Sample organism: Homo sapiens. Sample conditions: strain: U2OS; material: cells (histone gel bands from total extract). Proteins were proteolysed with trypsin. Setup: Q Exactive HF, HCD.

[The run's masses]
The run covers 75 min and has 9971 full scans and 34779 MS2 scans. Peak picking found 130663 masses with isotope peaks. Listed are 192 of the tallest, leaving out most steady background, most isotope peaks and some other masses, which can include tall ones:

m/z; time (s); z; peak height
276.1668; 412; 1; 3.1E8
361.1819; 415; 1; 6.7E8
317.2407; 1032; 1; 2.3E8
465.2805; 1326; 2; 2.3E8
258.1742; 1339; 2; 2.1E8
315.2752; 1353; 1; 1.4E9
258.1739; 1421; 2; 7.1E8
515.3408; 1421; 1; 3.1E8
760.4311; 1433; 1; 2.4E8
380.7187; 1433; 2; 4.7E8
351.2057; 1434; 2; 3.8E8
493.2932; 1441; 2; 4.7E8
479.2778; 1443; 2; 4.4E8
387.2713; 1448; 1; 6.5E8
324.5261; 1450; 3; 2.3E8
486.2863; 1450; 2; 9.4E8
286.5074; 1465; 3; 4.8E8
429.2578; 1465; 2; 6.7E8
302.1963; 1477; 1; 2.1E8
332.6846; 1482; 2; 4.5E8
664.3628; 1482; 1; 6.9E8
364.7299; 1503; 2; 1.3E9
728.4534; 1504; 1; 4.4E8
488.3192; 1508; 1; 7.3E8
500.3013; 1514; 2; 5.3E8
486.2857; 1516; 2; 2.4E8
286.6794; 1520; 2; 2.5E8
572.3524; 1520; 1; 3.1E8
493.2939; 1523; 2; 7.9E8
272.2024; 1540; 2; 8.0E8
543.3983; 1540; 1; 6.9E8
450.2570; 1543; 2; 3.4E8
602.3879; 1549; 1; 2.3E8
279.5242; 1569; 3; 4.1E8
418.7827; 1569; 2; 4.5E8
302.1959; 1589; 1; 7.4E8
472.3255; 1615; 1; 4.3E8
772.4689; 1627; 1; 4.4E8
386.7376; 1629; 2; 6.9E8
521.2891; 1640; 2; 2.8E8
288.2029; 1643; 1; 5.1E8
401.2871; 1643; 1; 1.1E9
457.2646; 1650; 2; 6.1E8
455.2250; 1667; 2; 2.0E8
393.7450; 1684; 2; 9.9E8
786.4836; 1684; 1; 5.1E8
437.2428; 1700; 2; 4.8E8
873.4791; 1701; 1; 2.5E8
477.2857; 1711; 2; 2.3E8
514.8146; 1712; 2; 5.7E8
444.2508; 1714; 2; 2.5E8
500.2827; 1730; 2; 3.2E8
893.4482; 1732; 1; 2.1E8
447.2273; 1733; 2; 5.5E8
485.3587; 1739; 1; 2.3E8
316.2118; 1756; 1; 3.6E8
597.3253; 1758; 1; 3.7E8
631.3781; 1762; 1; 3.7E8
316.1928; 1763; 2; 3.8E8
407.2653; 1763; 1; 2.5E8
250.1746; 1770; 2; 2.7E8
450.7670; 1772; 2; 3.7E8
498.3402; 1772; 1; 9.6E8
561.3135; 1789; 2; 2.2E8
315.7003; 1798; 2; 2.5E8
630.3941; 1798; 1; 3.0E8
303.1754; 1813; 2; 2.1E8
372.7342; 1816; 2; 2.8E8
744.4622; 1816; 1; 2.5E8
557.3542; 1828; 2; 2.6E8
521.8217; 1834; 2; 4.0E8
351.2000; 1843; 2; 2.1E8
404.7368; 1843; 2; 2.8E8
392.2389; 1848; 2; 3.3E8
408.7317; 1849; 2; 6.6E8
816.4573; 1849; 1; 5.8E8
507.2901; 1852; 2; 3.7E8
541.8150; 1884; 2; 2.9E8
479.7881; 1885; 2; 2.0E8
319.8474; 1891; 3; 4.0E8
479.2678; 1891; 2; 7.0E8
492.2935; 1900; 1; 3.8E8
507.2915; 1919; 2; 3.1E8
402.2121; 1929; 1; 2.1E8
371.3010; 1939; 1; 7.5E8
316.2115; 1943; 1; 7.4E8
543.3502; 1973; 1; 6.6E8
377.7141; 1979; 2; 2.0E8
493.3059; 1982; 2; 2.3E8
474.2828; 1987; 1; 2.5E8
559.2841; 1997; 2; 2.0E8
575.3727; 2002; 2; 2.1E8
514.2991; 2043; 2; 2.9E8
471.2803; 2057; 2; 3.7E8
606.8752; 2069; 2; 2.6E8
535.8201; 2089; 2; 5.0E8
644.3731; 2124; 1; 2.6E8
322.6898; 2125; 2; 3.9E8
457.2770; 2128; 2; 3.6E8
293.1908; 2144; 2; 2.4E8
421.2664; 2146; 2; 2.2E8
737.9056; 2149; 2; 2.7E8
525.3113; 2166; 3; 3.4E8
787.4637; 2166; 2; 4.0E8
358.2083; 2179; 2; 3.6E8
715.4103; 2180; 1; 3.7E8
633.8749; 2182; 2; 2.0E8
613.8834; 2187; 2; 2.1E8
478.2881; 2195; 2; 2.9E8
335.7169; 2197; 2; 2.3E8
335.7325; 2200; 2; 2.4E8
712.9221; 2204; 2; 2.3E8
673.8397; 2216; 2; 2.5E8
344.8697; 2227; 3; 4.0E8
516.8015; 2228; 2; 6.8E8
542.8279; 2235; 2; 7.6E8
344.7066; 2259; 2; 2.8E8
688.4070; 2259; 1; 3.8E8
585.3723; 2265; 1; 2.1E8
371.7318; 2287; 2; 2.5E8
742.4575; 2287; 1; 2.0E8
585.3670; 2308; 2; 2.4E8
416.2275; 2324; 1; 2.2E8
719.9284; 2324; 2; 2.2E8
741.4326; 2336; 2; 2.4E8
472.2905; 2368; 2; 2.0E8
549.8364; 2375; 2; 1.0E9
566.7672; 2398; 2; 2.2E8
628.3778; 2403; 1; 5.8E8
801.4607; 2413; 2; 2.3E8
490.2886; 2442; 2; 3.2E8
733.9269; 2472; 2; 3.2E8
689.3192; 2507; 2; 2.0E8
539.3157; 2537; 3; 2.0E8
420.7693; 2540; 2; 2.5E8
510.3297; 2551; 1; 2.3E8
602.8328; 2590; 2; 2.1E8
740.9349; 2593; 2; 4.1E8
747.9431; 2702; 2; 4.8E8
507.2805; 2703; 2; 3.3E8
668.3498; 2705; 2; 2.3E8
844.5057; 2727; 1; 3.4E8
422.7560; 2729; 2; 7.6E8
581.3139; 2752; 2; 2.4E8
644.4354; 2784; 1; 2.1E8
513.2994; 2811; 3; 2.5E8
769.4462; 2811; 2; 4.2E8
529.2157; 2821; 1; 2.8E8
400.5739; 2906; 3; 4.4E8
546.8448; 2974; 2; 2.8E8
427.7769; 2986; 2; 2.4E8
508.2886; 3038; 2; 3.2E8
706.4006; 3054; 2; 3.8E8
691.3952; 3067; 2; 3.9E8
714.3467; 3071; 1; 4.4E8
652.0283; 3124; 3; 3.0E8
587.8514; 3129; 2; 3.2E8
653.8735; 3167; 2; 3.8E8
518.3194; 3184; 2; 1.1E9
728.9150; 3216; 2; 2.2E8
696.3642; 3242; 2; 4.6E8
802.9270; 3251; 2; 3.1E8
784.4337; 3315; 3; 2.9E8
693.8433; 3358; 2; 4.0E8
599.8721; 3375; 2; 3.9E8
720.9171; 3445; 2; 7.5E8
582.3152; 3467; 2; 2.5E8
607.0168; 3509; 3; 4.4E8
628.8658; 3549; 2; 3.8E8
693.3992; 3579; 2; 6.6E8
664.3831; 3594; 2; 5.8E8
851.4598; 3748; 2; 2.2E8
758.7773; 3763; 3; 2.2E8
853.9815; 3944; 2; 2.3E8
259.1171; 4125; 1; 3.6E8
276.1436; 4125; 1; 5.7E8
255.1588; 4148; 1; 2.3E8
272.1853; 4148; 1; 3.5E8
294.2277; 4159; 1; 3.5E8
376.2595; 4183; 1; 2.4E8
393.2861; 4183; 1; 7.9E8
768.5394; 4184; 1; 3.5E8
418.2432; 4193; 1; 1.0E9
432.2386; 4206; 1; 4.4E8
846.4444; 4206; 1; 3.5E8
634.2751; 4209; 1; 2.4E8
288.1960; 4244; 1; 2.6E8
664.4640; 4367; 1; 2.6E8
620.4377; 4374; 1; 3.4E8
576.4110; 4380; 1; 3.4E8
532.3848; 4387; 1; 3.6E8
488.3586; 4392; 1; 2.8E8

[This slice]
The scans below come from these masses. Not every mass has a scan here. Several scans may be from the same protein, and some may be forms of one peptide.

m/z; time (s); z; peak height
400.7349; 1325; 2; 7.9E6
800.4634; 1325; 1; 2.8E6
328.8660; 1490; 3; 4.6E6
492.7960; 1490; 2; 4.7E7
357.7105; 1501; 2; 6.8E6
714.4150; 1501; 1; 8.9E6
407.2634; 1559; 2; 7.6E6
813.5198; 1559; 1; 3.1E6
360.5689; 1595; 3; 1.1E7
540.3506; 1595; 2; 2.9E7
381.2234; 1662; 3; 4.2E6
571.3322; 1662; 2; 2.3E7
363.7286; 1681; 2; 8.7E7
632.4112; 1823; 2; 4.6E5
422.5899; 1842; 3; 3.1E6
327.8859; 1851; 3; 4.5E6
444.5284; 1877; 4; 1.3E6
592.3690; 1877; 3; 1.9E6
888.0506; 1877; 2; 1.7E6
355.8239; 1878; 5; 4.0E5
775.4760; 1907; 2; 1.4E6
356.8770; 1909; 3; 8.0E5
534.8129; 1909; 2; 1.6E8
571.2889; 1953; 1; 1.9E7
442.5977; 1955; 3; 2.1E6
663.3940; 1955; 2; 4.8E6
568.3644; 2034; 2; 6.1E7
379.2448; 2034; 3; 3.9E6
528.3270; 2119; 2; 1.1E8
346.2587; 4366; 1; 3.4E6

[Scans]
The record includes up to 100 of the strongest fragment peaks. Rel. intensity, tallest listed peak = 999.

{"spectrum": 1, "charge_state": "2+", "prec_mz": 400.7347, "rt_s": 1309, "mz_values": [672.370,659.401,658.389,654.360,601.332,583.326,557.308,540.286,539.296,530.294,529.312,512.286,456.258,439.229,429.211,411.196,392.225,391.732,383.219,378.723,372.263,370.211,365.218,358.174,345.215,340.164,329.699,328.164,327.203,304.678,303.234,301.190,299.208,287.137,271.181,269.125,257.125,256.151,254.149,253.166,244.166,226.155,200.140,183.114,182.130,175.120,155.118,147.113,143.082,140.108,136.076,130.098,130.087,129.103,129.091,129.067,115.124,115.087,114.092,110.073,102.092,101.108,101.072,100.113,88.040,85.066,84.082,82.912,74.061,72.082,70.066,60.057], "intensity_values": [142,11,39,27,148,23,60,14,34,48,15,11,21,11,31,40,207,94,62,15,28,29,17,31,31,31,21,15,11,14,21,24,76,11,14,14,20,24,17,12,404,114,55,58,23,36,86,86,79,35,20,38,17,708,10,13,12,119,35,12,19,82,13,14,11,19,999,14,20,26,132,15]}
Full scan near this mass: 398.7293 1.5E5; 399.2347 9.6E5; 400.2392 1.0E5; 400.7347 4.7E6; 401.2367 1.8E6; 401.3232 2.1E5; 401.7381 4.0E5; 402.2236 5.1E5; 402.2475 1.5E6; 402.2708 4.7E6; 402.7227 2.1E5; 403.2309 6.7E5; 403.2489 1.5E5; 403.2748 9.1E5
Best hit: KAAGGATPK, very high
Fragment matches: 147.113 is y1, 244.166 is y2, 345.215 is y3, 530.294 is y6, 601.332 is y7, 672.370 is y8, 200.140 is b2, 271.181 is b3, 456.258 is b6, 557.308 is b7, 654.360 is b8, 129.103 is y1-H2O, 130.087 is y1-NH3, 226.155 is y2-H2O, 327.203 is y3-H2O, 512.286 is y6-H2O, 583.326 is y7-H2O, 182.130 is b2-H2O, 183.114 is b2-NH3, 253.166 is b3-H2O, 254.149 is b3-NH3, 439.229 is b6-NH3, 539.296 is b7-H2O, 540.286 is b7-NH3, 101.108 is a1, 529.312 is a7, 391.732 is precursor-H2O^2+, 392.225 is precursor-NH3^2+, 257.125 is internal AAGG, 287.137 is internal GGAT, 70.066 is immonium P, 74.061 is immonium T, 84.082 is immonium K-NH3

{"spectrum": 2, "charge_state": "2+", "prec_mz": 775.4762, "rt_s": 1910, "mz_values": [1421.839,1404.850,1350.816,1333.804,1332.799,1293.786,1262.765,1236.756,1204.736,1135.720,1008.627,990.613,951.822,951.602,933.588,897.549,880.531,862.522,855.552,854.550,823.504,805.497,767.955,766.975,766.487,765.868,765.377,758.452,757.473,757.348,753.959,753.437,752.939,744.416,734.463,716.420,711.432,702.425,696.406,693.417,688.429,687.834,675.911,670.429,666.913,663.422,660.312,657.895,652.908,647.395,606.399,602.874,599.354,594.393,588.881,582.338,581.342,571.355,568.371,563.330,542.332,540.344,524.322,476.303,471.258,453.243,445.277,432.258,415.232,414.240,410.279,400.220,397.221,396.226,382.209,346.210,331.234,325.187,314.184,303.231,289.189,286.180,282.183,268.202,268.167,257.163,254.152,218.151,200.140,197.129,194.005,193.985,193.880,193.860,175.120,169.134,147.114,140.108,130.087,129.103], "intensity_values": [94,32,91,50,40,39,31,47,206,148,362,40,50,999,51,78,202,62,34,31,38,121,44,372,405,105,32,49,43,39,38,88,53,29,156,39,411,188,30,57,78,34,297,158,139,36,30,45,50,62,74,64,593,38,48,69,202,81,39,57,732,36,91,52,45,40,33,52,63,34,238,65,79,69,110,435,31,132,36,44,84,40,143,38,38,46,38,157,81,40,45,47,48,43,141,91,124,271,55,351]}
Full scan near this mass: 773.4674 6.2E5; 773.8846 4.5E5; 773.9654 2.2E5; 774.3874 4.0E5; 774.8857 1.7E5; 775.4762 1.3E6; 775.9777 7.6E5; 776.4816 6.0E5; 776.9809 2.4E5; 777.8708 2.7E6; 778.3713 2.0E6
Best hit: KAGGTK(prop)PK(prop)KPVGAAK, high
Fragment matches: 147.114 is y1, 218.151 is y2, 289.189 is y3, 346.210 is y4, 445.277 is y5, 542.332 is y6, 670.429 is y7, 854.550 is y8, 951.602 is y9, 476.303 is y9^2+, 1135.720 is y10, 568.371 is y10^2+, 1236.756 is y11, 1293.786 is y12, 647.395 is y12^2+, 1350.816 is y13, 675.911 is y13^2+, 1421.839 is y14, 711.432 is y14^2+, 200.140 is b2, 257.163 is b3, 314.184 is b4, 415.232 is b5, 599.354 is b6, 696.406 is b7, 880.531 is b8, 1008.627 is b9, 1204.736 is b11, 602.874 is b11^2+, 1332.799 is b13, 666.913 is b13^2+, 702.425 is b14^2+, 129.103 is y1-H2O, 130.087 is y1-NH3, 1333.804 is y13-NH3, 397.221 is b5-H2O, 581.342 is b6-H2O, 862.522 is b8-H2O, 432.258 is b8-NH3^2+, 990.613 is b9-H2O, 657.895 is b13-H2O^2+, 693.417 is b14-H2O^2+, 571.355 is a6, 766.975 is precursor-NH3^2+, 169.134 is internal PV-CO, 197.129 is internal PV, 254.152 is internal PVG, 268.167 is internal TK(prop)-H2O, 282.183 is internal K(prop)P, 286.180 is internal TK(prop), 325.187 is internal PVGA, 396.226 is internal PVGAA, 400.220 is internal GGTK(prop), 410.279 is internal PK(prop)K, 606.399 is internal PK(prop)KPV, 663.422 is internal PK(prop)KPVG, 855.552 is y8 isotope

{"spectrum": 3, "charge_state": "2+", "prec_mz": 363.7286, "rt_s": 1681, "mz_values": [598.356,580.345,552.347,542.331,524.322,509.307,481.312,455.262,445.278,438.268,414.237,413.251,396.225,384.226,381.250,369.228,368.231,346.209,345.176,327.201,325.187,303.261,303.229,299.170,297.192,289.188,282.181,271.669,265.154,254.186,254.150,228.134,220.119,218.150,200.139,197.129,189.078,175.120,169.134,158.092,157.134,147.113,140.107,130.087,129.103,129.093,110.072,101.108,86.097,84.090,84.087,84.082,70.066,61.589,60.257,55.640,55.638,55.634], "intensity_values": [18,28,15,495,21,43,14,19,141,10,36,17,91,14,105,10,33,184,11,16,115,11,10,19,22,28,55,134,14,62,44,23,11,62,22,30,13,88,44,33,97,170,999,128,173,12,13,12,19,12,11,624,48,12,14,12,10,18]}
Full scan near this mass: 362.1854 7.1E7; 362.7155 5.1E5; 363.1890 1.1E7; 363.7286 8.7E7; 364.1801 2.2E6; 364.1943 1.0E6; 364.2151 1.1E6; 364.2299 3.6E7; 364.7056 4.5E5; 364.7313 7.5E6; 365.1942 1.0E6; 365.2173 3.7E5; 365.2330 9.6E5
Against scan 2, the neutral mass is about 823.50 Da lighter. The peaks in common include scan 2's y1, y2, y3, y4, y5 and y6. Shifted by that mass: scan 2's b11 to 381.250 (b3 here), b13 to 509.307 (b5 here).
Best hit: K(prop)PVGAAK, low; alternatively (prop)-KPVGAAK, very low
The fragments leave the site open.
Fragment matches, taking the likeliest candidate: 147.113 is y1, 218.150 is y2, 289.188 is y3, 346.209 is y4, 445.278 is y5, 542.331 is y6, 271.669 is y6^2+, 282.181 is b2, 381.250 is b3, 438.268 is b4, 509.307 is b5, 580.345 is b6, 129.103 is y1-H2O, 130.087 is y1-NH3, 200.139 is y2-H2O, 265.154 is b2-NH3, 157.134 is a1, 254.186 is a2, 481.312 is a5, 228.134 is internal VGA, 254.150 is internal PVG, 299.170 is internal VGAA, 325.187 is internal PVGA, 396.225 is internal PVGAA, 70.066 is immonium P, 84.082 is immonium K-NH3, 101.108 is immonium K

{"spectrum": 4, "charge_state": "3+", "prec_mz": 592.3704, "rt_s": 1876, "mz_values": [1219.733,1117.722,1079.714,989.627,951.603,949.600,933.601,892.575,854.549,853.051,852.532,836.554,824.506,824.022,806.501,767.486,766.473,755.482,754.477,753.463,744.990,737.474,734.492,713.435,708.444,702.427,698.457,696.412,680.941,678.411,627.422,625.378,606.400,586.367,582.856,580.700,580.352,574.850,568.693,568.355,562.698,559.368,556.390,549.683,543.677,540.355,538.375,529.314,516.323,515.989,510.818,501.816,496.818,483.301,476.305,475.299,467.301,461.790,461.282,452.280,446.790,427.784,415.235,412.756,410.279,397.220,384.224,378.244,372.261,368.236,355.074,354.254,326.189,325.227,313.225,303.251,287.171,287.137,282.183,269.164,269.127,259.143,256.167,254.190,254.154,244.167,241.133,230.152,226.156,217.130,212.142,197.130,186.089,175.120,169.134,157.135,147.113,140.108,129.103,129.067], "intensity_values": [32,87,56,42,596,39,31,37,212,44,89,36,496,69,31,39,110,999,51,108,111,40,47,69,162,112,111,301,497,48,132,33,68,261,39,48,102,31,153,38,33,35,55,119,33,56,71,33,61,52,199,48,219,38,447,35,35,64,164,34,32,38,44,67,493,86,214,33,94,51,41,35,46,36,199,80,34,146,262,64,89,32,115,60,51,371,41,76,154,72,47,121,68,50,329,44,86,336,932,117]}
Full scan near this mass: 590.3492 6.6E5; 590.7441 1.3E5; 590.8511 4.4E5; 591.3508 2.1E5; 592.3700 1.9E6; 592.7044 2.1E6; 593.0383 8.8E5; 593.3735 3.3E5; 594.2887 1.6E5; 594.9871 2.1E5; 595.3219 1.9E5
Best hit: AGGTKPK(prop)KPVGAAK(prop)KPK, high
Fragment matches: 147.113 is y1, 244.167 is y2, 372.261 is y3, 556.390 is y4, 627.422 is y5, 698.457 is y6, 755.482 is y7, 378.244 is y7^2+, 854.549 is y8, 427.784 is y8^2+, 951.603 is y9, 476.305 is y9^2+, 1079.714 is y10, 540.355 is y10^2+, 680.941 is y12^2+, 744.990 is y13^2+, 824.022 is y15^2+, 549.683 is y15^3+, 852.532 is y16^2+, 568.693 is y16^3+, 129.067 is b2, 186.089 is b3, 287.137 is b4, 415.235 is b5, 696.412 is b7, 824.506 is b8, 412.756 is b8^2+, 461.282 is b9^2+, 510.818 is b10^2+, 574.850 is b12^2+, 1219.733 is b13, 702.427 is b14^2+, 766.473 is b15^2+, 129.103 is y1-H2O, 226.156 is y2-H2O, 354.254 is y3-H2O, 538.375 is y4-H2O, 269.127 is b4-H2O, 397.220 is b5-H2O, 806.501 is b8-H2O, 452.280 is b9-H2O^2+, 501.816 is b10-H2O^2+, 259.143 is a4, 586.367 is precursor-H2O^3+, 169.134 is internal PV-CO, 197.130 is internal PV, 212.142 is internal TK-H2O, 230.152 is internal TK, 254.154 is internal PVG, 254.190 is internal PK(prop)-CO, 256.167 is internal AK(prop), 269.164 is internal GTK-H2O, 282.183 is internal PK(prop), 287.171 is internal GTK, 313.225 is internal K(prop)K, 325.227 is internal KPV, 384.224 is internal GTKP, 410.279 is internal KPK(prop), 580.352 is internal PVGAAK(prop), 606.400 is internal PK(prop)KPV

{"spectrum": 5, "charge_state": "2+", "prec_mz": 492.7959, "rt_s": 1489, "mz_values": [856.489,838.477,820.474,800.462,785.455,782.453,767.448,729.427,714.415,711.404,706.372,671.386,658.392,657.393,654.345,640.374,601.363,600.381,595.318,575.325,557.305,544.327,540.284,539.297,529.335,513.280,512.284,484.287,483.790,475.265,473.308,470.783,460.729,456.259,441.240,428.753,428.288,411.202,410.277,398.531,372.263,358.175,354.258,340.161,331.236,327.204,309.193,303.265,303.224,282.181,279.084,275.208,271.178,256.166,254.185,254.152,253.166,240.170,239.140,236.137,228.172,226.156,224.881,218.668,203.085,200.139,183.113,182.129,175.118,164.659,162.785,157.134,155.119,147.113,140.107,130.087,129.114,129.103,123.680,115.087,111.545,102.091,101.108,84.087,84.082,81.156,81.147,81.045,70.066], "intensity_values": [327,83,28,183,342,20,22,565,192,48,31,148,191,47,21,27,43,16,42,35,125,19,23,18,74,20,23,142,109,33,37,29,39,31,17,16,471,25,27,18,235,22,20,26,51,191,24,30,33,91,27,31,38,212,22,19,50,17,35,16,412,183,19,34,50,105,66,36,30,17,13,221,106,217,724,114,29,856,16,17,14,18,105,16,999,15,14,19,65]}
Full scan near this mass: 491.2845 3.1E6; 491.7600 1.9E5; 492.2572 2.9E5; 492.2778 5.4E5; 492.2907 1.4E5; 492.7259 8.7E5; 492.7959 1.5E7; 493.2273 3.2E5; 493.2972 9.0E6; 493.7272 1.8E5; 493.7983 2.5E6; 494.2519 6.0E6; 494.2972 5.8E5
Against scan 1, this peptide measures about 184.12 Da heavier. Recurring here: that scan's b2, b3, b6, b7 and y1. Shifted by that mass: that scan's b8 to 838.477 (b9 here), y2 to 428.288 (y3 here), y3 to 529.335 (y4 here), y6 to 714.415 (y7 here), y7 to 785.455 (y8 here).
Best hit: KAAGGATPK(prop)K, high
Fragment matches: 147.113 is y1, 331.236 is y2, 428.288 is y3, 529.335 is y4, 600.381 is y5, 657.393 is y6, 714.415 is y7, 785.455 is y8, 856.489 is y9, 428.753 is y9^2+, 200.139 is b2, 271.178 is b3, 456.259 is b6, 557.305 is b7, 838.477 is b9, 129.103 is y1-H2O, 130.087 is y1-NH3, 410.277 is y3-H2O, 640.374 is y6-NH3, 767.448 is y8-H2O, 182.129 is b2-H2O, 183.113 is b2-NH3, 253.166 is b3-H2O, 254.152 is b3-NH3, 539.297 is b7-H2O, 540.284 is b7-NH3, 820.474 is b9-H2O, 101.108 is a1, 483.790 is precursor-H2O^2+, 484.287 is precursor-NH3^2+, 70.066 is immonium P, 84.082 is immonium K-NH3

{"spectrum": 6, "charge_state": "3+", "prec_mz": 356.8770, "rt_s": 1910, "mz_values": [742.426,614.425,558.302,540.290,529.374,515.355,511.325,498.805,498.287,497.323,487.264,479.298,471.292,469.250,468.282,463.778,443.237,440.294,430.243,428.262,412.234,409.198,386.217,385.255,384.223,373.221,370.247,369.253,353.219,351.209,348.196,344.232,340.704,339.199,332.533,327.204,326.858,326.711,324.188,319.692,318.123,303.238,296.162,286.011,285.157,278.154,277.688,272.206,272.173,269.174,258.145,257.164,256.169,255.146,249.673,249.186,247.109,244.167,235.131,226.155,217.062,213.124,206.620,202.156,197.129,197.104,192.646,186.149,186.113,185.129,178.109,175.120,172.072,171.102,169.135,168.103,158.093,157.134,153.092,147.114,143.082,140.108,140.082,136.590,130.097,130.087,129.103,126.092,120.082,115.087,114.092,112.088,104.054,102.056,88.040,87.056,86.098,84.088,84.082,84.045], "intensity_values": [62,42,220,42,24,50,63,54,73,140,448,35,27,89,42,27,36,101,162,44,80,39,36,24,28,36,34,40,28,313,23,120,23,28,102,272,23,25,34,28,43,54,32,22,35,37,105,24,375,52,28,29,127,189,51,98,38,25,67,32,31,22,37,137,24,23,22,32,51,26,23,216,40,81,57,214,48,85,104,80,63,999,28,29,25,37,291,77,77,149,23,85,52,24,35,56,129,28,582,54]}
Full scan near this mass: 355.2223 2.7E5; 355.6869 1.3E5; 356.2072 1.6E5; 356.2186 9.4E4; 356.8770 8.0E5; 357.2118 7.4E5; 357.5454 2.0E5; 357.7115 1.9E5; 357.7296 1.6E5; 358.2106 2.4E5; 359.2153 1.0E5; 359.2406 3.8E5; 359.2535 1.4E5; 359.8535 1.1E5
Best hit: AAK(prop)K(prop)AGGTPR, high
Fragment matches: 175.120 is y1, 272.173 is y2, 136.590 is y2^2+, 373.221 is y3, 430.243 is y4, 487.264 is y5, 558.302 is y6, 742.426 is y7, 463.778 is y8^2+, 143.082 is b2, 327.204 is b3, 511.325 is b4, 256.169 is b4^2+, 158.093 is y1-NH3, 255.146 is y2-NH3, 178.109 is y3-H2O^2+, 412.234 is y4-H2O, 206.620 is y4-H2O^2+, 469.250 is y5-H2O, 235.131 is y5-H2O^2+, 540.290 is y6-H2O, 115.087 is a2, 112.088 is immonium R-NH3

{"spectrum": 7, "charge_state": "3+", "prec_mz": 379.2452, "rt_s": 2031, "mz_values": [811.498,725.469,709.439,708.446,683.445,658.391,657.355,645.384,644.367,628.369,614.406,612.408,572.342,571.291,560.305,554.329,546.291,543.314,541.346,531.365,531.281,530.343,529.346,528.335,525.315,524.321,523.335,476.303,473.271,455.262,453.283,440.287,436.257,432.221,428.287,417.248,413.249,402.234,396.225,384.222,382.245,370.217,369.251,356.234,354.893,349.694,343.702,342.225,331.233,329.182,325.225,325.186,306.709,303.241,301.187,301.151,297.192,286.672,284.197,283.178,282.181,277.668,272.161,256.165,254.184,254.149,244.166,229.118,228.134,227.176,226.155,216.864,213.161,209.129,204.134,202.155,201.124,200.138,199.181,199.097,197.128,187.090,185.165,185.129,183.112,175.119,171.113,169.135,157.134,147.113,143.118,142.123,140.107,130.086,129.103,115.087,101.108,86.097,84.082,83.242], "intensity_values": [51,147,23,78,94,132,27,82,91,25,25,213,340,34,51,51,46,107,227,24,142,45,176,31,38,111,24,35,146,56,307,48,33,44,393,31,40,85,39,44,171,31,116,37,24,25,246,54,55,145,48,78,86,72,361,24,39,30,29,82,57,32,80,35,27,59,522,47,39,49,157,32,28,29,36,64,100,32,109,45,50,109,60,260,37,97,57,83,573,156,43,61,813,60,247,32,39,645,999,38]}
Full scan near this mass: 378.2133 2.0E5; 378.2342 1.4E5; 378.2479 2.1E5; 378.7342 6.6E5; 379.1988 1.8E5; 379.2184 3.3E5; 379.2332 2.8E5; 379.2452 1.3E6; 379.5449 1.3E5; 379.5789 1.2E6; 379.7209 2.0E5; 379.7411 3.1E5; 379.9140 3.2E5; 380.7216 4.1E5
Best hit: KPVGAAK(prop)K(prop)PK, high
Fragment matches: 147.113 is y1, 244.166 is y2, 428.287 is y3, 612.408 is y4, 306.709 is y4^2+, 683.445 is y5, 342.225 is y5^2+, 811.498 is y7, 226.155 is b2, 325.225 is b3, 382.245 is b4, 453.283 is b5, 524.321 is b6, 708.446 is b7, 129.103 is y1-H2O, 130.086 is y1-NH3, 209.129 is b2-NH3, 183.112 is b4-NH3^2+, 436.257 is b5-NH3, 254.149 is b6-NH3^2+, 101.108 is a1, 228.134 is internal VGA, 325.186 is internal PVGA, 384.222 is internal GAAK(prop), 396.225 is internal PVGAA, 440.287 is internal AK(prop)K(prop), 84.082 is immonium K-NH3

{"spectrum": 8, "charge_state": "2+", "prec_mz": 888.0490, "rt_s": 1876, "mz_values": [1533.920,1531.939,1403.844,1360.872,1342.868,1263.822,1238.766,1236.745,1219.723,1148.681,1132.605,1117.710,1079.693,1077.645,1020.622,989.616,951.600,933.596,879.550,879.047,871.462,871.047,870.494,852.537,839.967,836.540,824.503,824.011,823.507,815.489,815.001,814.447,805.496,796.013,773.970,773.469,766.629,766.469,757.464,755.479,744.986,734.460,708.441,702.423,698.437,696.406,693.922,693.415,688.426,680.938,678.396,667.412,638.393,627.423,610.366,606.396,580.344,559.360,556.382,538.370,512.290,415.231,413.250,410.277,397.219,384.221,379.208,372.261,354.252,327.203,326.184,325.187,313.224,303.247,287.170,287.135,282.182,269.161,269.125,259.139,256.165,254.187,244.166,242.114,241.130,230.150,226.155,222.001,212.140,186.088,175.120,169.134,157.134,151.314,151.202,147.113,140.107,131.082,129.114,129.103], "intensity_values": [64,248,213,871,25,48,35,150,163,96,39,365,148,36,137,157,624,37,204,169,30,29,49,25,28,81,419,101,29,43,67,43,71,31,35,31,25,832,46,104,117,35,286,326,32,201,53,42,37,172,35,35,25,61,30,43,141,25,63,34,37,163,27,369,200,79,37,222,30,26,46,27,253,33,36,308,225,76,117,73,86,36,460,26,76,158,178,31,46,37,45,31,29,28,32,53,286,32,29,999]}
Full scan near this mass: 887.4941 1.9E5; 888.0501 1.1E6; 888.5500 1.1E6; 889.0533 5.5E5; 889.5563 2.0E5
Same neutral mass as scan 4, at another charge and at about the same time. Recurring here: that scan's y4, y5, y7, y9, y10, y12^2+, y13^2+ and y16^2+.
Best hit: AGGTKPK(prop)KPVGAAK(prop)KPK, high
Fragment matches: 147.113 is y1, 244.166 is y2, 372.261 is y3, 556.382 is y4, 627.423 is y5, 755.479 is y7, 951.600 is y9, 1079.693 is y10, 1263.822 is y11, 1360.872 is y12, 680.938 is y12^2+, 744.986 is y13^2+, 852.537 is y16^2+, 186.088 is b3, 287.135 is b4, 415.231 is b5, 696.406 is b7, 824.503 is b8, 1020.622 is b10, 1077.645 is b11, 1148.681 is b12, 1219.723 is b13, 610.366 is b13^2+, 1403.844 is b14, 702.423 is b14^2+, 1531.939 is b15, 766.469 is b15^2+, 815.001 is b16^2+, 129.103 is y1-H2O, 226.155 is y2-H2O, 354.252 is y3-H2O, 538.370 is y4-H2O, 269.125 is b4-H2O, 397.219 is b5-H2O, 678.396 is b7-H2O, 693.415 is b14-H2O^2+, 757.464 is b15-H2O^2+, 259.139 is a4, 879.047 is precursor-H2O^2+, 212.140 is internal TK-H2O, 230.150 is internal TK, 254.187 is internal PK(prop)-CO, 256.165 is internal AK(prop), 269.161 is internal GTK-H2O, 282.182 is internal PK(prop), 287.170 is internal GTK, 313.224 is internal K(prop)K, 325.187 is internal PVGA, 327.203 is internal TKP, 410.277 is internal KPK(prop), 580.344 is internal PVGAAK(prop), 606.396 is internal PK(prop)KPV, 693.922 is b14-H2O^2+ isotope, 879.550 is precursor-H2O^2+ isotope

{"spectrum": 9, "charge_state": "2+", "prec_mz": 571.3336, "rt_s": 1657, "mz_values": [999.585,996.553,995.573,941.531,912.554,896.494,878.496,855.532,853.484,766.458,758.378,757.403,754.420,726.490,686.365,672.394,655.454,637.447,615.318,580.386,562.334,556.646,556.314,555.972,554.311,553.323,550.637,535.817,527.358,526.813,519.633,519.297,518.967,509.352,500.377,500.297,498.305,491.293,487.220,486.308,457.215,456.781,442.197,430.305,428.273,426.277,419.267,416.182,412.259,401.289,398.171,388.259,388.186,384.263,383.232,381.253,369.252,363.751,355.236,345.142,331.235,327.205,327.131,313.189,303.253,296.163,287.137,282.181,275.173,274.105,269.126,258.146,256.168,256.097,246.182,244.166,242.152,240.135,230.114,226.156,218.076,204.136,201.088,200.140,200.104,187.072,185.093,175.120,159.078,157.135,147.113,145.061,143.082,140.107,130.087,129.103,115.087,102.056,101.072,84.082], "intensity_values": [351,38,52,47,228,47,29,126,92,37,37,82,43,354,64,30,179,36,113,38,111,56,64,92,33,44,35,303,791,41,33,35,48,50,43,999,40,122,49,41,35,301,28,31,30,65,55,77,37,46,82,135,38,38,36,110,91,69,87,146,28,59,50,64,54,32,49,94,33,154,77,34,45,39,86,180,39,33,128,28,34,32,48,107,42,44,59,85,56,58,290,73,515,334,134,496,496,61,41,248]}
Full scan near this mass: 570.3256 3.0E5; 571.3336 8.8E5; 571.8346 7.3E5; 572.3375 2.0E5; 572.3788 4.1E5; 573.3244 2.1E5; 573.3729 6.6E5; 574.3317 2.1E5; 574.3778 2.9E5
Best hit: AASGEAKPK(prop)VK, high
Fragment matches: 147.113 is y1, 246.182 is y2, 430.305 is y3, 527.358 is y4, 655.454 is y5, 726.490 is y6, 363.751 is y6^2+, 855.532 is y7, 428.273 is y7^2+, 912.554 is y8, 456.781 is y8^2+, 999.585 is y9, 500.297 is y9^2+, 535.817 is y10^2+, 143.082 is b2, 230.114 is b3, 287.137 is b4, 416.182 is b5, 487.220 is b6, 615.318 is b7, 896.494 is b9, 995.573 is b10, 129.103 is y1-H2O, 130.087 is y1-NH3, 355.236 is y6-NH3^2+, 419.267 is y7-H2O^2+, 491.293 is y9-H2O^2+, 526.813 is y10-H2O^2+, 269.126 is b4-H2O, 398.171 is b5-H2O, 115.087 is a2, 388.186 is a5, 562.334 is precursor-H2O^2+, 145.061 is internal SG, 159.078 is internal AS, 187.072 is internal GE, 200.140 is internal AK, 201.088 is internal EA, 226.156 is internal KP, 274.105 is internal SGE, 282.181 is internal PK(prop), 345.142 is internal ASGE, 381.253 is internal PK(prop)V, 84.082 is immonium K-NH3, 102.056 is immonium E

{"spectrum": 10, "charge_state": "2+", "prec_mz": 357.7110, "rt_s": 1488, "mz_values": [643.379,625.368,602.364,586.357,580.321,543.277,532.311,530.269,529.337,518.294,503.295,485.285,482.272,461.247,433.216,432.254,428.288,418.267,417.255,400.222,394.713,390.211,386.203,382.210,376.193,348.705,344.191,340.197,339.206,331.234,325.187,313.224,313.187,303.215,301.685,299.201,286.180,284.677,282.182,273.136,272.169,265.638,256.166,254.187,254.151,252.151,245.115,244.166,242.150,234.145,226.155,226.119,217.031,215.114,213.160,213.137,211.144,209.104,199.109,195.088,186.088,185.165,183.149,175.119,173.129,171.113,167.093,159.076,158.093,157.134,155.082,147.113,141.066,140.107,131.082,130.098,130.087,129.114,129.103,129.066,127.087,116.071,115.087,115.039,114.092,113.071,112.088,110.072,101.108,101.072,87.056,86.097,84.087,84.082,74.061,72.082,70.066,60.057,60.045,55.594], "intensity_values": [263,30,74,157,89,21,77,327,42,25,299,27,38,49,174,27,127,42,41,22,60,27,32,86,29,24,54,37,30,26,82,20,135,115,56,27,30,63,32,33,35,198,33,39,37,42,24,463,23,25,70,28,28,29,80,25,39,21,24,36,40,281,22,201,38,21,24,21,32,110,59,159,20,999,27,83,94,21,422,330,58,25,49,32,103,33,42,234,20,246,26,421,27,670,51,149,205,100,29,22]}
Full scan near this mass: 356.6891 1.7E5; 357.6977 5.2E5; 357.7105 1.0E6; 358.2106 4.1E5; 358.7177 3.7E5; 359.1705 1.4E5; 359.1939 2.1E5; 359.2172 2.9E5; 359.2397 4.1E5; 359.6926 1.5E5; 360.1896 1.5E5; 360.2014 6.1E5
Against scan 8, this peptide measures about 1060.68 Da lighter. The peaks in common include scan 8's b3, y1 and y2.
Best hit: AGGTK(prop)PK, high
Fragment matches: 147.113 is y1, 244.166 is y2, 428.288 is y3, 529.337 is y4, 586.357 is y5, 643.379 is y6, 129.066 is b2, 186.088 is b3, 129.103 is y1-H2O, 130.087 is y1-NH3, 226.155 is y2-H2O, 256.166 is y4-H2O^2+, 284.677 is y5-H2O^2+, 625.368 is y6-H2O, 313.187 is y6-H2O^2+, 101.072 is a2, 158.093 is a3, 348.705 is precursor-H2O^2+, 400.222 is internal GGTK(prop), 70.066 is immonium P, 74.061 is immonium T, 84.082 is immonium K-NH3, 101.108 is immonium K

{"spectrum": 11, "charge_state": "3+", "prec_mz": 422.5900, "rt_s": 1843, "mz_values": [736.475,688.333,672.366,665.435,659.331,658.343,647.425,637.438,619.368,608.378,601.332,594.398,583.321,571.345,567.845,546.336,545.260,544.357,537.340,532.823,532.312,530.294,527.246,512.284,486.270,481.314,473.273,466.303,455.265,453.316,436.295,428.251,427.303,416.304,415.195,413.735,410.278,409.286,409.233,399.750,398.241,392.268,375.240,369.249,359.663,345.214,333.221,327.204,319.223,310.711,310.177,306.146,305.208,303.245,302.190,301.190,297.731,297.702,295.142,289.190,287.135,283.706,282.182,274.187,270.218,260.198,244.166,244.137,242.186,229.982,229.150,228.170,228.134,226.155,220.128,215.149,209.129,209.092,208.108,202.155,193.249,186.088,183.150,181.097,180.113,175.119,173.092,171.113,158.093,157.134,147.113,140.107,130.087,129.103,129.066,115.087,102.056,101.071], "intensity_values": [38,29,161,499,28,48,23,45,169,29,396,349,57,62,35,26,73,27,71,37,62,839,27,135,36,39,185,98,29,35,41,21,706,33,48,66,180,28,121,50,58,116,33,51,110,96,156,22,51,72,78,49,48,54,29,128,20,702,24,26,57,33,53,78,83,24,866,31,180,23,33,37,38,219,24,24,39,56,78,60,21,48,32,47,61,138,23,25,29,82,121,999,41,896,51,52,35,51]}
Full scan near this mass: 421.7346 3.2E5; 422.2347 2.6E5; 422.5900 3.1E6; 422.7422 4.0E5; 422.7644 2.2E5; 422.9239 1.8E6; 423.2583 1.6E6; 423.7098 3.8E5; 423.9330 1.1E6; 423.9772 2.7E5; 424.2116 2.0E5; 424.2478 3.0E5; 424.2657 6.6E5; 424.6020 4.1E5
Against scan 1, the neutral mass is about 465.29 Da heavier. Recurring here: that scan's y1, y2, y3, y6, y7 and y8. Shifted by that mass: that scan's b2 to 665.435 (b5 here), b3 to 736.475 (b6 here).
Best hit: K(prop)PKK(prop)AAGGATPK, moderate; alternatively KPK(prop)K(prop)AAGGATPK, very low; alternatively K(prop)PK(prop)KAAGGATPK, very low
The fragments leave the site open.
Fragment matches, taking the likeliest candidate: 147.113 is y1, 244.166 is y2, 345.214 is y3, 473.273 is y5, 530.294 is y6, 601.332 is y7, 672.366 is y8, 282.182 is b2, 410.278 is b3, 594.398 is b4, 297.702 is b4^2+, 665.435 is b5, 333.221 is b5^2+, 736.475 is b6, 129.103 is y1-H2O, 130.087 is y1-NH3, 226.155 is y2-H2O, 327.204 is y3-H2O, 398.241 is y4-H2O, 455.265 is y5-H2O, 228.134 is y5-H2O^2+, 512.284 is y6-H2O, 583.321 is y7-H2O, 532.312 is y11-H2O^2+, 392.268 is b3-H2O, 289.190 is b4-NH3^2+, 647.425 is b5-H2O, 157.134 is a1, 637.438 is a5, 101.071 is internal AG-CO, 129.066 is internal AG, 173.092 is internal AT, 186.088 is internal AGG, 287.135 is internal GGAT, 481.314 is internal PKK(prop)A

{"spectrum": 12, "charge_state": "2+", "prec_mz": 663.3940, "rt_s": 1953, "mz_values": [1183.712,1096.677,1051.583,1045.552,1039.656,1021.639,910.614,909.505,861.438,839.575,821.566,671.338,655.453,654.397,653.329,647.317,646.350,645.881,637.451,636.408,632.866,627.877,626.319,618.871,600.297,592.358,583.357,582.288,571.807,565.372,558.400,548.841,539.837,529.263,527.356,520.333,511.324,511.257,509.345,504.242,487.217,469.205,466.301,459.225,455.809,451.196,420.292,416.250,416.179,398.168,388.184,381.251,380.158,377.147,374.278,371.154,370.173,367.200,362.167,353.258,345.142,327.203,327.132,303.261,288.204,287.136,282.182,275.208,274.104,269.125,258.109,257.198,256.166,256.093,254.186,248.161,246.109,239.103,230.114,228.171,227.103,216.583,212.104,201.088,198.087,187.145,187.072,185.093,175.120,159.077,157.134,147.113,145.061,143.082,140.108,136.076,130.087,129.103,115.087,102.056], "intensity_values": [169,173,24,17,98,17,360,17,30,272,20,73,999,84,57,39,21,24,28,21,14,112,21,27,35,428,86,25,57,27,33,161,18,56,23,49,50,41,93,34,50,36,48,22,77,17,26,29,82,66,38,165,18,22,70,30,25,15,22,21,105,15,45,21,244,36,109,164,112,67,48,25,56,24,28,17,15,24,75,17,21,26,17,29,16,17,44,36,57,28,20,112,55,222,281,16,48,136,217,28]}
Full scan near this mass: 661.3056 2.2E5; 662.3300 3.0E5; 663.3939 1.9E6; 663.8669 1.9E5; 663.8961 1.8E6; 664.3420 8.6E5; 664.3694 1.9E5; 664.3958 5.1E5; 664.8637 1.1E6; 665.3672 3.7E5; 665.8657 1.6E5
Relative to scan 9, the neutral mass is about 184.12 Da heavier. Shared peaks include scan 9's b2, b3, b4, b5, b6 and y1. Shifted by that mass, divided by the ion's charge: scan 9's y5 to 839.575 (y6 here), y6 to 910.614 (y7 here), y6^2+ to 455.809 (y7^2+ here), y7 to 1039.656 (y8 here), y7^2+ to 520.333 (y8^2+ here).
Best hit: AASGEAK(prop)PK(prop)VKK, high
Fragment matches: 147.113 is y1, 275.208 is y2, 374.278 is y3, 558.400 is y4, 655.453 is y5, 839.575 is y6, 420.292 is y6^2+, 910.614 is y7, 455.809 is y7^2+, 1039.656 is y8, 520.333 is y8^2+, 1096.677 is y9, 548.841 is y9^2+, 1183.712 is y10, 592.358 is y10^2+, 627.877 is y11^2+, 143.082 is b2, 230.114 is b3, 287.136 is b4, 416.179 is b5, 487.217 is b6, 671.338 is b7, 1051.583 is b10, 129.103 is y1-H2O, 130.087 is y1-NH3, 257.198 is y2-H2O, 1021.639 is y8-H2O, 511.324 is y8-H2O^2+, 539.837 is y9-H2O^2+, 583.357 is y10-H2O^2+, 618.871 is y11-H2O^2+, 212.104 is b3-H2O, 269.125 is b4-H2O, 398.168 is b5-H2O, 469.205 is b6-H2O, 653.329 is b7-H2O, 115.087 is a2, 388.184 is a5, 654.397 is precursor-H2O^2+, 145.061 is internal SG, 159.077 is internal AS, 187.072 is internal GE, 201.088 is internal EA, 228.171 is internal VK, 254.186 is internal K(prop)P-CO, 256.093 is internal SGE-H2O, 256.166 is internal AK(prop), 258.109 is internal GEA, 274.104 is internal SGE, 282.182 is internal K(prop)P, 345.142 is internal ASGE, 381.251 is internal PK(prop)V, 466.301 is internal K(prop)PK(prop), 509.345 is internal PK(prop)VK, 565.372 is internal K(prop)PK(prop)V, 102.056 is immonium E

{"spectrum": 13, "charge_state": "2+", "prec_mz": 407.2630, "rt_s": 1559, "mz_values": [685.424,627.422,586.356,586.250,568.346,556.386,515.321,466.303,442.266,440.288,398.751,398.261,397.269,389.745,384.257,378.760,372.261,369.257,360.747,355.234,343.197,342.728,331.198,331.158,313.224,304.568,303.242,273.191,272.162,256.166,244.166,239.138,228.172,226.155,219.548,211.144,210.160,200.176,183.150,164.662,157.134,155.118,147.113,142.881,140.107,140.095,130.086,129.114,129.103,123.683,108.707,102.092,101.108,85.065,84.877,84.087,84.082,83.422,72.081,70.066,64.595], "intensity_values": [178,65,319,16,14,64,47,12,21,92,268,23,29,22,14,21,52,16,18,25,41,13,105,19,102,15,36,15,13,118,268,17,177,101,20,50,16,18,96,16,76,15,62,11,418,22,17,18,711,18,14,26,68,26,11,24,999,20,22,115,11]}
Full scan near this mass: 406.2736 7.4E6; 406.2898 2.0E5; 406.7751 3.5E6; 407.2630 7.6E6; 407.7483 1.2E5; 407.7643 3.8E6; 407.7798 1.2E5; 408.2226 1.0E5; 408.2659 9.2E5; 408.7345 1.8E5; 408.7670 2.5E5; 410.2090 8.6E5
Best hit: KVAK(prop)SPK, high
Fragment matches: 147.113 is y1, 244.166 is y2, 331.198 is y3, 515.321 is y4, 586.356 is y5, 685.424 is y6, 228.172 is b2, 129.103 is y1-H2O, 130.086 is y1-NH3, 226.155 is y2-H2O, 568.346 is y5-H2O, 210.160 is b2-H2O, 211.144 is b2-NH3, 466.303 is b4-NH3, 101.108 is a1, 200.176 is a2, 398.261 is precursor-H2O^2+, 398.751 is precursor-NH3^2+, 343.197 is internal AK(prop)S, 355.234 is internal VAK(prop), 442.266 is internal VAK(prop)S, 70.066 is immonium P, 72.081 is immonium V, 84.082 is immonium K-NH3

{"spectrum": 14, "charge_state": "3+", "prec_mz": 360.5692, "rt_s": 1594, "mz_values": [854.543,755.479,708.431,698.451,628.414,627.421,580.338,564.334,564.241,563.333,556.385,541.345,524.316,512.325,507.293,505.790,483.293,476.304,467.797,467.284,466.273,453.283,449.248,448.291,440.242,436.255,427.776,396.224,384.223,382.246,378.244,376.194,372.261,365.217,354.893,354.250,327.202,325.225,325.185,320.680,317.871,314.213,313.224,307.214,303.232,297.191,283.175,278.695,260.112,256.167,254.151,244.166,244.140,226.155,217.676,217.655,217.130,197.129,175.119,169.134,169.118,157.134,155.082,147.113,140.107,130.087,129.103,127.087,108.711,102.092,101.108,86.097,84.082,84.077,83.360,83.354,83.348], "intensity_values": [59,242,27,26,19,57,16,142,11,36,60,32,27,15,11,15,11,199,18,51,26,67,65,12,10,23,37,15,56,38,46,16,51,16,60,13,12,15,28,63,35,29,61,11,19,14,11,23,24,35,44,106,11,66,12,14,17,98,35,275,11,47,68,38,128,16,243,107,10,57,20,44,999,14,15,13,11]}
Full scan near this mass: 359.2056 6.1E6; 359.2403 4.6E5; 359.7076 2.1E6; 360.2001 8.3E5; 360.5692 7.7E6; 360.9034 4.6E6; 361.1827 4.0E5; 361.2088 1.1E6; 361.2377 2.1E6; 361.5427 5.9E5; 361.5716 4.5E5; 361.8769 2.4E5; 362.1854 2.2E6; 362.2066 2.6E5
Compared with scan 7, the neutral mass is about 56.03 Da lighter. Recurring here: that scan's b2, b3, b4, b5, b6, b7, y1 and y2. Shifted by that mass, divided by the ion's charge: that scan's y3 to 372.261, y4 to 556.385, y4^2+ to 278.695, y5 to 627.421, y5^2+ to 314.213.
Best hit: KPVGAAK(prop)KPK, high
Fragment matches: 147.113 is y1, 244.166 is y2, 372.261 is y3, 556.385 is y4, 278.695 is y4^2+, 627.421 is y5, 314.213 is y5^2+, 698.451 is y6, 755.479 is y7, 378.244 is y7^2+, 854.543 is y8, 427.776 is y8^2+, 476.304 is y9^2+, 317.871 is y9^3+, 226.155 is b2, 325.225 is b3, 382.246 is b4, 453.283 is b5, 524.316 is b6, 708.431 is b7, 129.103 is y1-H2O, 130.087 is y1-NH3, 354.250 is y3-H2O, 467.797 is y9-NH3^2+, 307.214 is b3-H2O, 365.217 is b4-NH3, 436.255 is b5-NH3, 507.293 is b6-NH3, 254.151 is b6-NH3^2+, 101.108 is a1, 354.893 is precursor-NH3^3+, 325.185 is internal PVGA, 327.202 is internal AAK(prop), 384.223 is internal GAAK(prop), 396.224 is internal PVGAA, 84.082 is immonium K-NH3

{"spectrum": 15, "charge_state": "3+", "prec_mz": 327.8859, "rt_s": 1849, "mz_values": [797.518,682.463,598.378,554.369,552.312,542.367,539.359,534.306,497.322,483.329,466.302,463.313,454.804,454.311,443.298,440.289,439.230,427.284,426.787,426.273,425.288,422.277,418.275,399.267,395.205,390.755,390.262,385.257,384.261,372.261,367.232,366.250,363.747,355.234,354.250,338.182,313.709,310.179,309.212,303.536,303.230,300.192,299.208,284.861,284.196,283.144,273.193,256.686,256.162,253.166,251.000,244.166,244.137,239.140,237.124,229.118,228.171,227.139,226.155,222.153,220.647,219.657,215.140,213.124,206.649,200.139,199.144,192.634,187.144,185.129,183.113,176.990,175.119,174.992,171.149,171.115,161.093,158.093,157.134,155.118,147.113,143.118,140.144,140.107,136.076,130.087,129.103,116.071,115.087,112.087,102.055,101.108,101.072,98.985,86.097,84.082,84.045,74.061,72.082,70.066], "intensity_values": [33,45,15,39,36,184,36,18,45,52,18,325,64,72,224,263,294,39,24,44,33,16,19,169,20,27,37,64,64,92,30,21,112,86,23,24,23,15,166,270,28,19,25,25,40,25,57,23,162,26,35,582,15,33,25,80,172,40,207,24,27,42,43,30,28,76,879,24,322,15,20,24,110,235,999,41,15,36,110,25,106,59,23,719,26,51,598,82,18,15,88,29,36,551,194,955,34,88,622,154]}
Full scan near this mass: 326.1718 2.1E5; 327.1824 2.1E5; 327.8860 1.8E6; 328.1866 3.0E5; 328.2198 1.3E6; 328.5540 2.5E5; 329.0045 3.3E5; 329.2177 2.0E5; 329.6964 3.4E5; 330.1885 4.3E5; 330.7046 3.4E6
Best hit: K(prop)AK(prop)VAKPK, moderate; alternatively (prop)-KAK(prop)VAKPK, very low
The fragments leave the site open.
Fragment matches, taking the likeliest candidate: 147.113 is y1, 74.061 is y1^2+, 244.166 is y2, 372.261 is y3, 443.298 is y4, 222.153 is y4^2+, 542.367 is y5, 363.747 is y6^2+, 797.518 is y7, 399.267 is y7^2+, 256.162 is b2, 440.289 is b3, 220.647 is b3^2+, 539.359 is b4, 418.275 is b7^2+, 129.103 is y1-H2O, 130.087 is y1-NH3, 226.155 is y2-H2O, 227.139 is y2-NH3, 354.250 is y3-H2O, 355.234 is y3-NH3, 425.288 is y4-H2O, 426.273 is y4-NH3, 390.755 is y7-NH3^2+, 239.140 is b2-NH3, 422.277 is b3-H2O, 157.134 is a1, 228.171 is a2, 299.208 is internal VAK, 483.329 is internal K(prop)VAK, 70.066 is immonium P, 72.082 is immonium V, 84.082 is immonium K-NH3, 101.108 is immonium K

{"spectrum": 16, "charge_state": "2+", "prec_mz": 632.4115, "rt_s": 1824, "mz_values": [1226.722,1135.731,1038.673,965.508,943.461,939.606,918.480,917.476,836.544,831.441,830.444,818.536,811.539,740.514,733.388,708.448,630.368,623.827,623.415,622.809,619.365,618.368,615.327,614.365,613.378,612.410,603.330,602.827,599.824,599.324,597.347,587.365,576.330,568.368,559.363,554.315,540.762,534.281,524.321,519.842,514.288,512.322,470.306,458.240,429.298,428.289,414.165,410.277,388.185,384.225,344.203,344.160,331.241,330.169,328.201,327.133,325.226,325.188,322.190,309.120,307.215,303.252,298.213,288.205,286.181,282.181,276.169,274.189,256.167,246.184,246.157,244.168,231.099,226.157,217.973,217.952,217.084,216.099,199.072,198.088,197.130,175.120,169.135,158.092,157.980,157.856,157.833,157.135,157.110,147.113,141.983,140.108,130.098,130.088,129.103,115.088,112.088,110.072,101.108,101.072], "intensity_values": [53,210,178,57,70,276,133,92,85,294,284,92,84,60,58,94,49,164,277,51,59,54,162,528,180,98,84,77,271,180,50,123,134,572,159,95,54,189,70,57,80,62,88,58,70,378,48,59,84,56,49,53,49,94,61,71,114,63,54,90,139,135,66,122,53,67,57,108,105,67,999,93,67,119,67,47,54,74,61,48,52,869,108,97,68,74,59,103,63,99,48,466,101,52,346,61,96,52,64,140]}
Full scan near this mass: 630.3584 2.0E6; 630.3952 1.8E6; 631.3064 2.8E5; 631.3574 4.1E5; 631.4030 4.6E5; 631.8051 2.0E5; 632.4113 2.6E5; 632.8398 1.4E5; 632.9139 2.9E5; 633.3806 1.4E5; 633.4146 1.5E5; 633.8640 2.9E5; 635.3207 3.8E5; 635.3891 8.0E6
Against scan 7, this peptide measures about 128.09 Da heavier. Shared peaks include that scan's b2, b3, b6 and y1. Shifted by that mass: that scan's b7 to 836.544 (b8 here), y4 to 740.514 (y5 here), y5 to 811.539 (y6 here), y7 to 939.606 (y8 here).
Best hit: KPVGAAKK(prop)PK(prop)K, moderate; alternatively KPVGAAK(prop)KPK(prop)K, very low
The fragments leave the site open.
Fragment matches, taking the likeliest candidate: 147.113 is y1, 331.241 is y2, 428.289 is y3, 612.410 is y4, 740.514 is y5, 811.539 is y6, 939.606 is y8, 470.306 is y8^2+, 1038.673 is y9, 519.842 is y9^2+, 1135.731 is y10, 568.368 is y10^2+, 226.157 is b2, 325.226 is b3, 524.321 is b6, 836.544 is b8, 559.363 is b10^2+, 129.103 is y1-H2O, 130.088 is y1-NH3, 410.277 is y3-H2O, 307.215 is b3-H2O, 818.536 is b8-H2O, 101.108 is a1, 623.415 is precursor-H2O^2+, 325.188 is internal PVGA, 328.201 is internal GAAK

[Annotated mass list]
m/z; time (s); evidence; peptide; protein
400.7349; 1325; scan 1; KAAGGATPK; H1-2
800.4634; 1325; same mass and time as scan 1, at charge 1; KAAGGATPK; H1-2
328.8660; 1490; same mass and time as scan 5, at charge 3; KAAGGATPK(prop)K; H1-2
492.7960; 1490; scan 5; KAAGGATPK(prop)K; H1-2
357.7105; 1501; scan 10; AGGTK(prop)PK; H1-2
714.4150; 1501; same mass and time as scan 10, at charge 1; AGGTK(prop)PK; H1-2
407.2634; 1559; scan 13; KVAK(prop)SPK; H1-2 (or a close relative)
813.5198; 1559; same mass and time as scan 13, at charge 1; KVAK(prop)SPK; H1-2 (or a close relative)
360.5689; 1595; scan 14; KPVGAAK(prop)KPK; H1-2
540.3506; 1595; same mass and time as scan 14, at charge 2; KPVGAAK(prop)KPK; H1-2
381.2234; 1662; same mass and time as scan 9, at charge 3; AASGEAKPK(prop)VK; H1-2
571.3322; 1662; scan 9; AASGEAKPK(prop)VK; H1-2
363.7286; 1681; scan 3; K(prop)PVGAAK (site uncertain); H1-2
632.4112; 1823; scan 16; KPVGAAKK(prop)PK(prop)K (site uncertain); H1-2
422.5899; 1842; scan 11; K(prop)PKK(prop)AAGGATPK (site uncertain); H1-2
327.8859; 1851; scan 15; K(prop)AK(prop)VAKPK (site uncertain); H1-2
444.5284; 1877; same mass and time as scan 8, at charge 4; AGGTKPK(prop)KPVGAAK(prop)KPK; H1-2
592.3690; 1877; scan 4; AGGTKPK(prop)KPVGAAK(prop)KPK; H1-2
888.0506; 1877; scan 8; AGGTKPK(prop)KPVGAAK(prop)KPK; H1-2
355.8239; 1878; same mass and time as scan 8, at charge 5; AGGTKPK(prop)KPVGAAK(prop)KPK; H1-2
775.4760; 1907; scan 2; KAGGTK(prop)PK(prop)KPVGAAK; H1-2
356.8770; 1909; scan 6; AAK(prop)K(prop)AGGTPR; H1-2
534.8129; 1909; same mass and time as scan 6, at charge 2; AAK(prop)K(prop)AGGTPR; H1-2
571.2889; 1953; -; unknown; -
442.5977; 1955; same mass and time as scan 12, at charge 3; AASGEAK(prop)PK(prop)VKK; H1-2
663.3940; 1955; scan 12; AASGEAK(prop)PK(prop)VKK; H1-2
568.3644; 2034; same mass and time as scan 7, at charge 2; KPVGAAK(prop)K(prop)PK; H1-2
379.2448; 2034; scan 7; KPVGAAK(prop)K(prop)PK; H1-2
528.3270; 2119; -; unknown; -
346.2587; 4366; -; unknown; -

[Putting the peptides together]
- Scans 1, 2, 3, 4, 5, 6, 7, 8, 9, 10, 11, 12, 13, 14, 15 and 16: 14 peptides of Histone H1.2 (H1-2, P16403). These scans cover residues 24-33, 111-149 and 169-183 of its 213 residues. 1 of the peptides could also come from a close relative.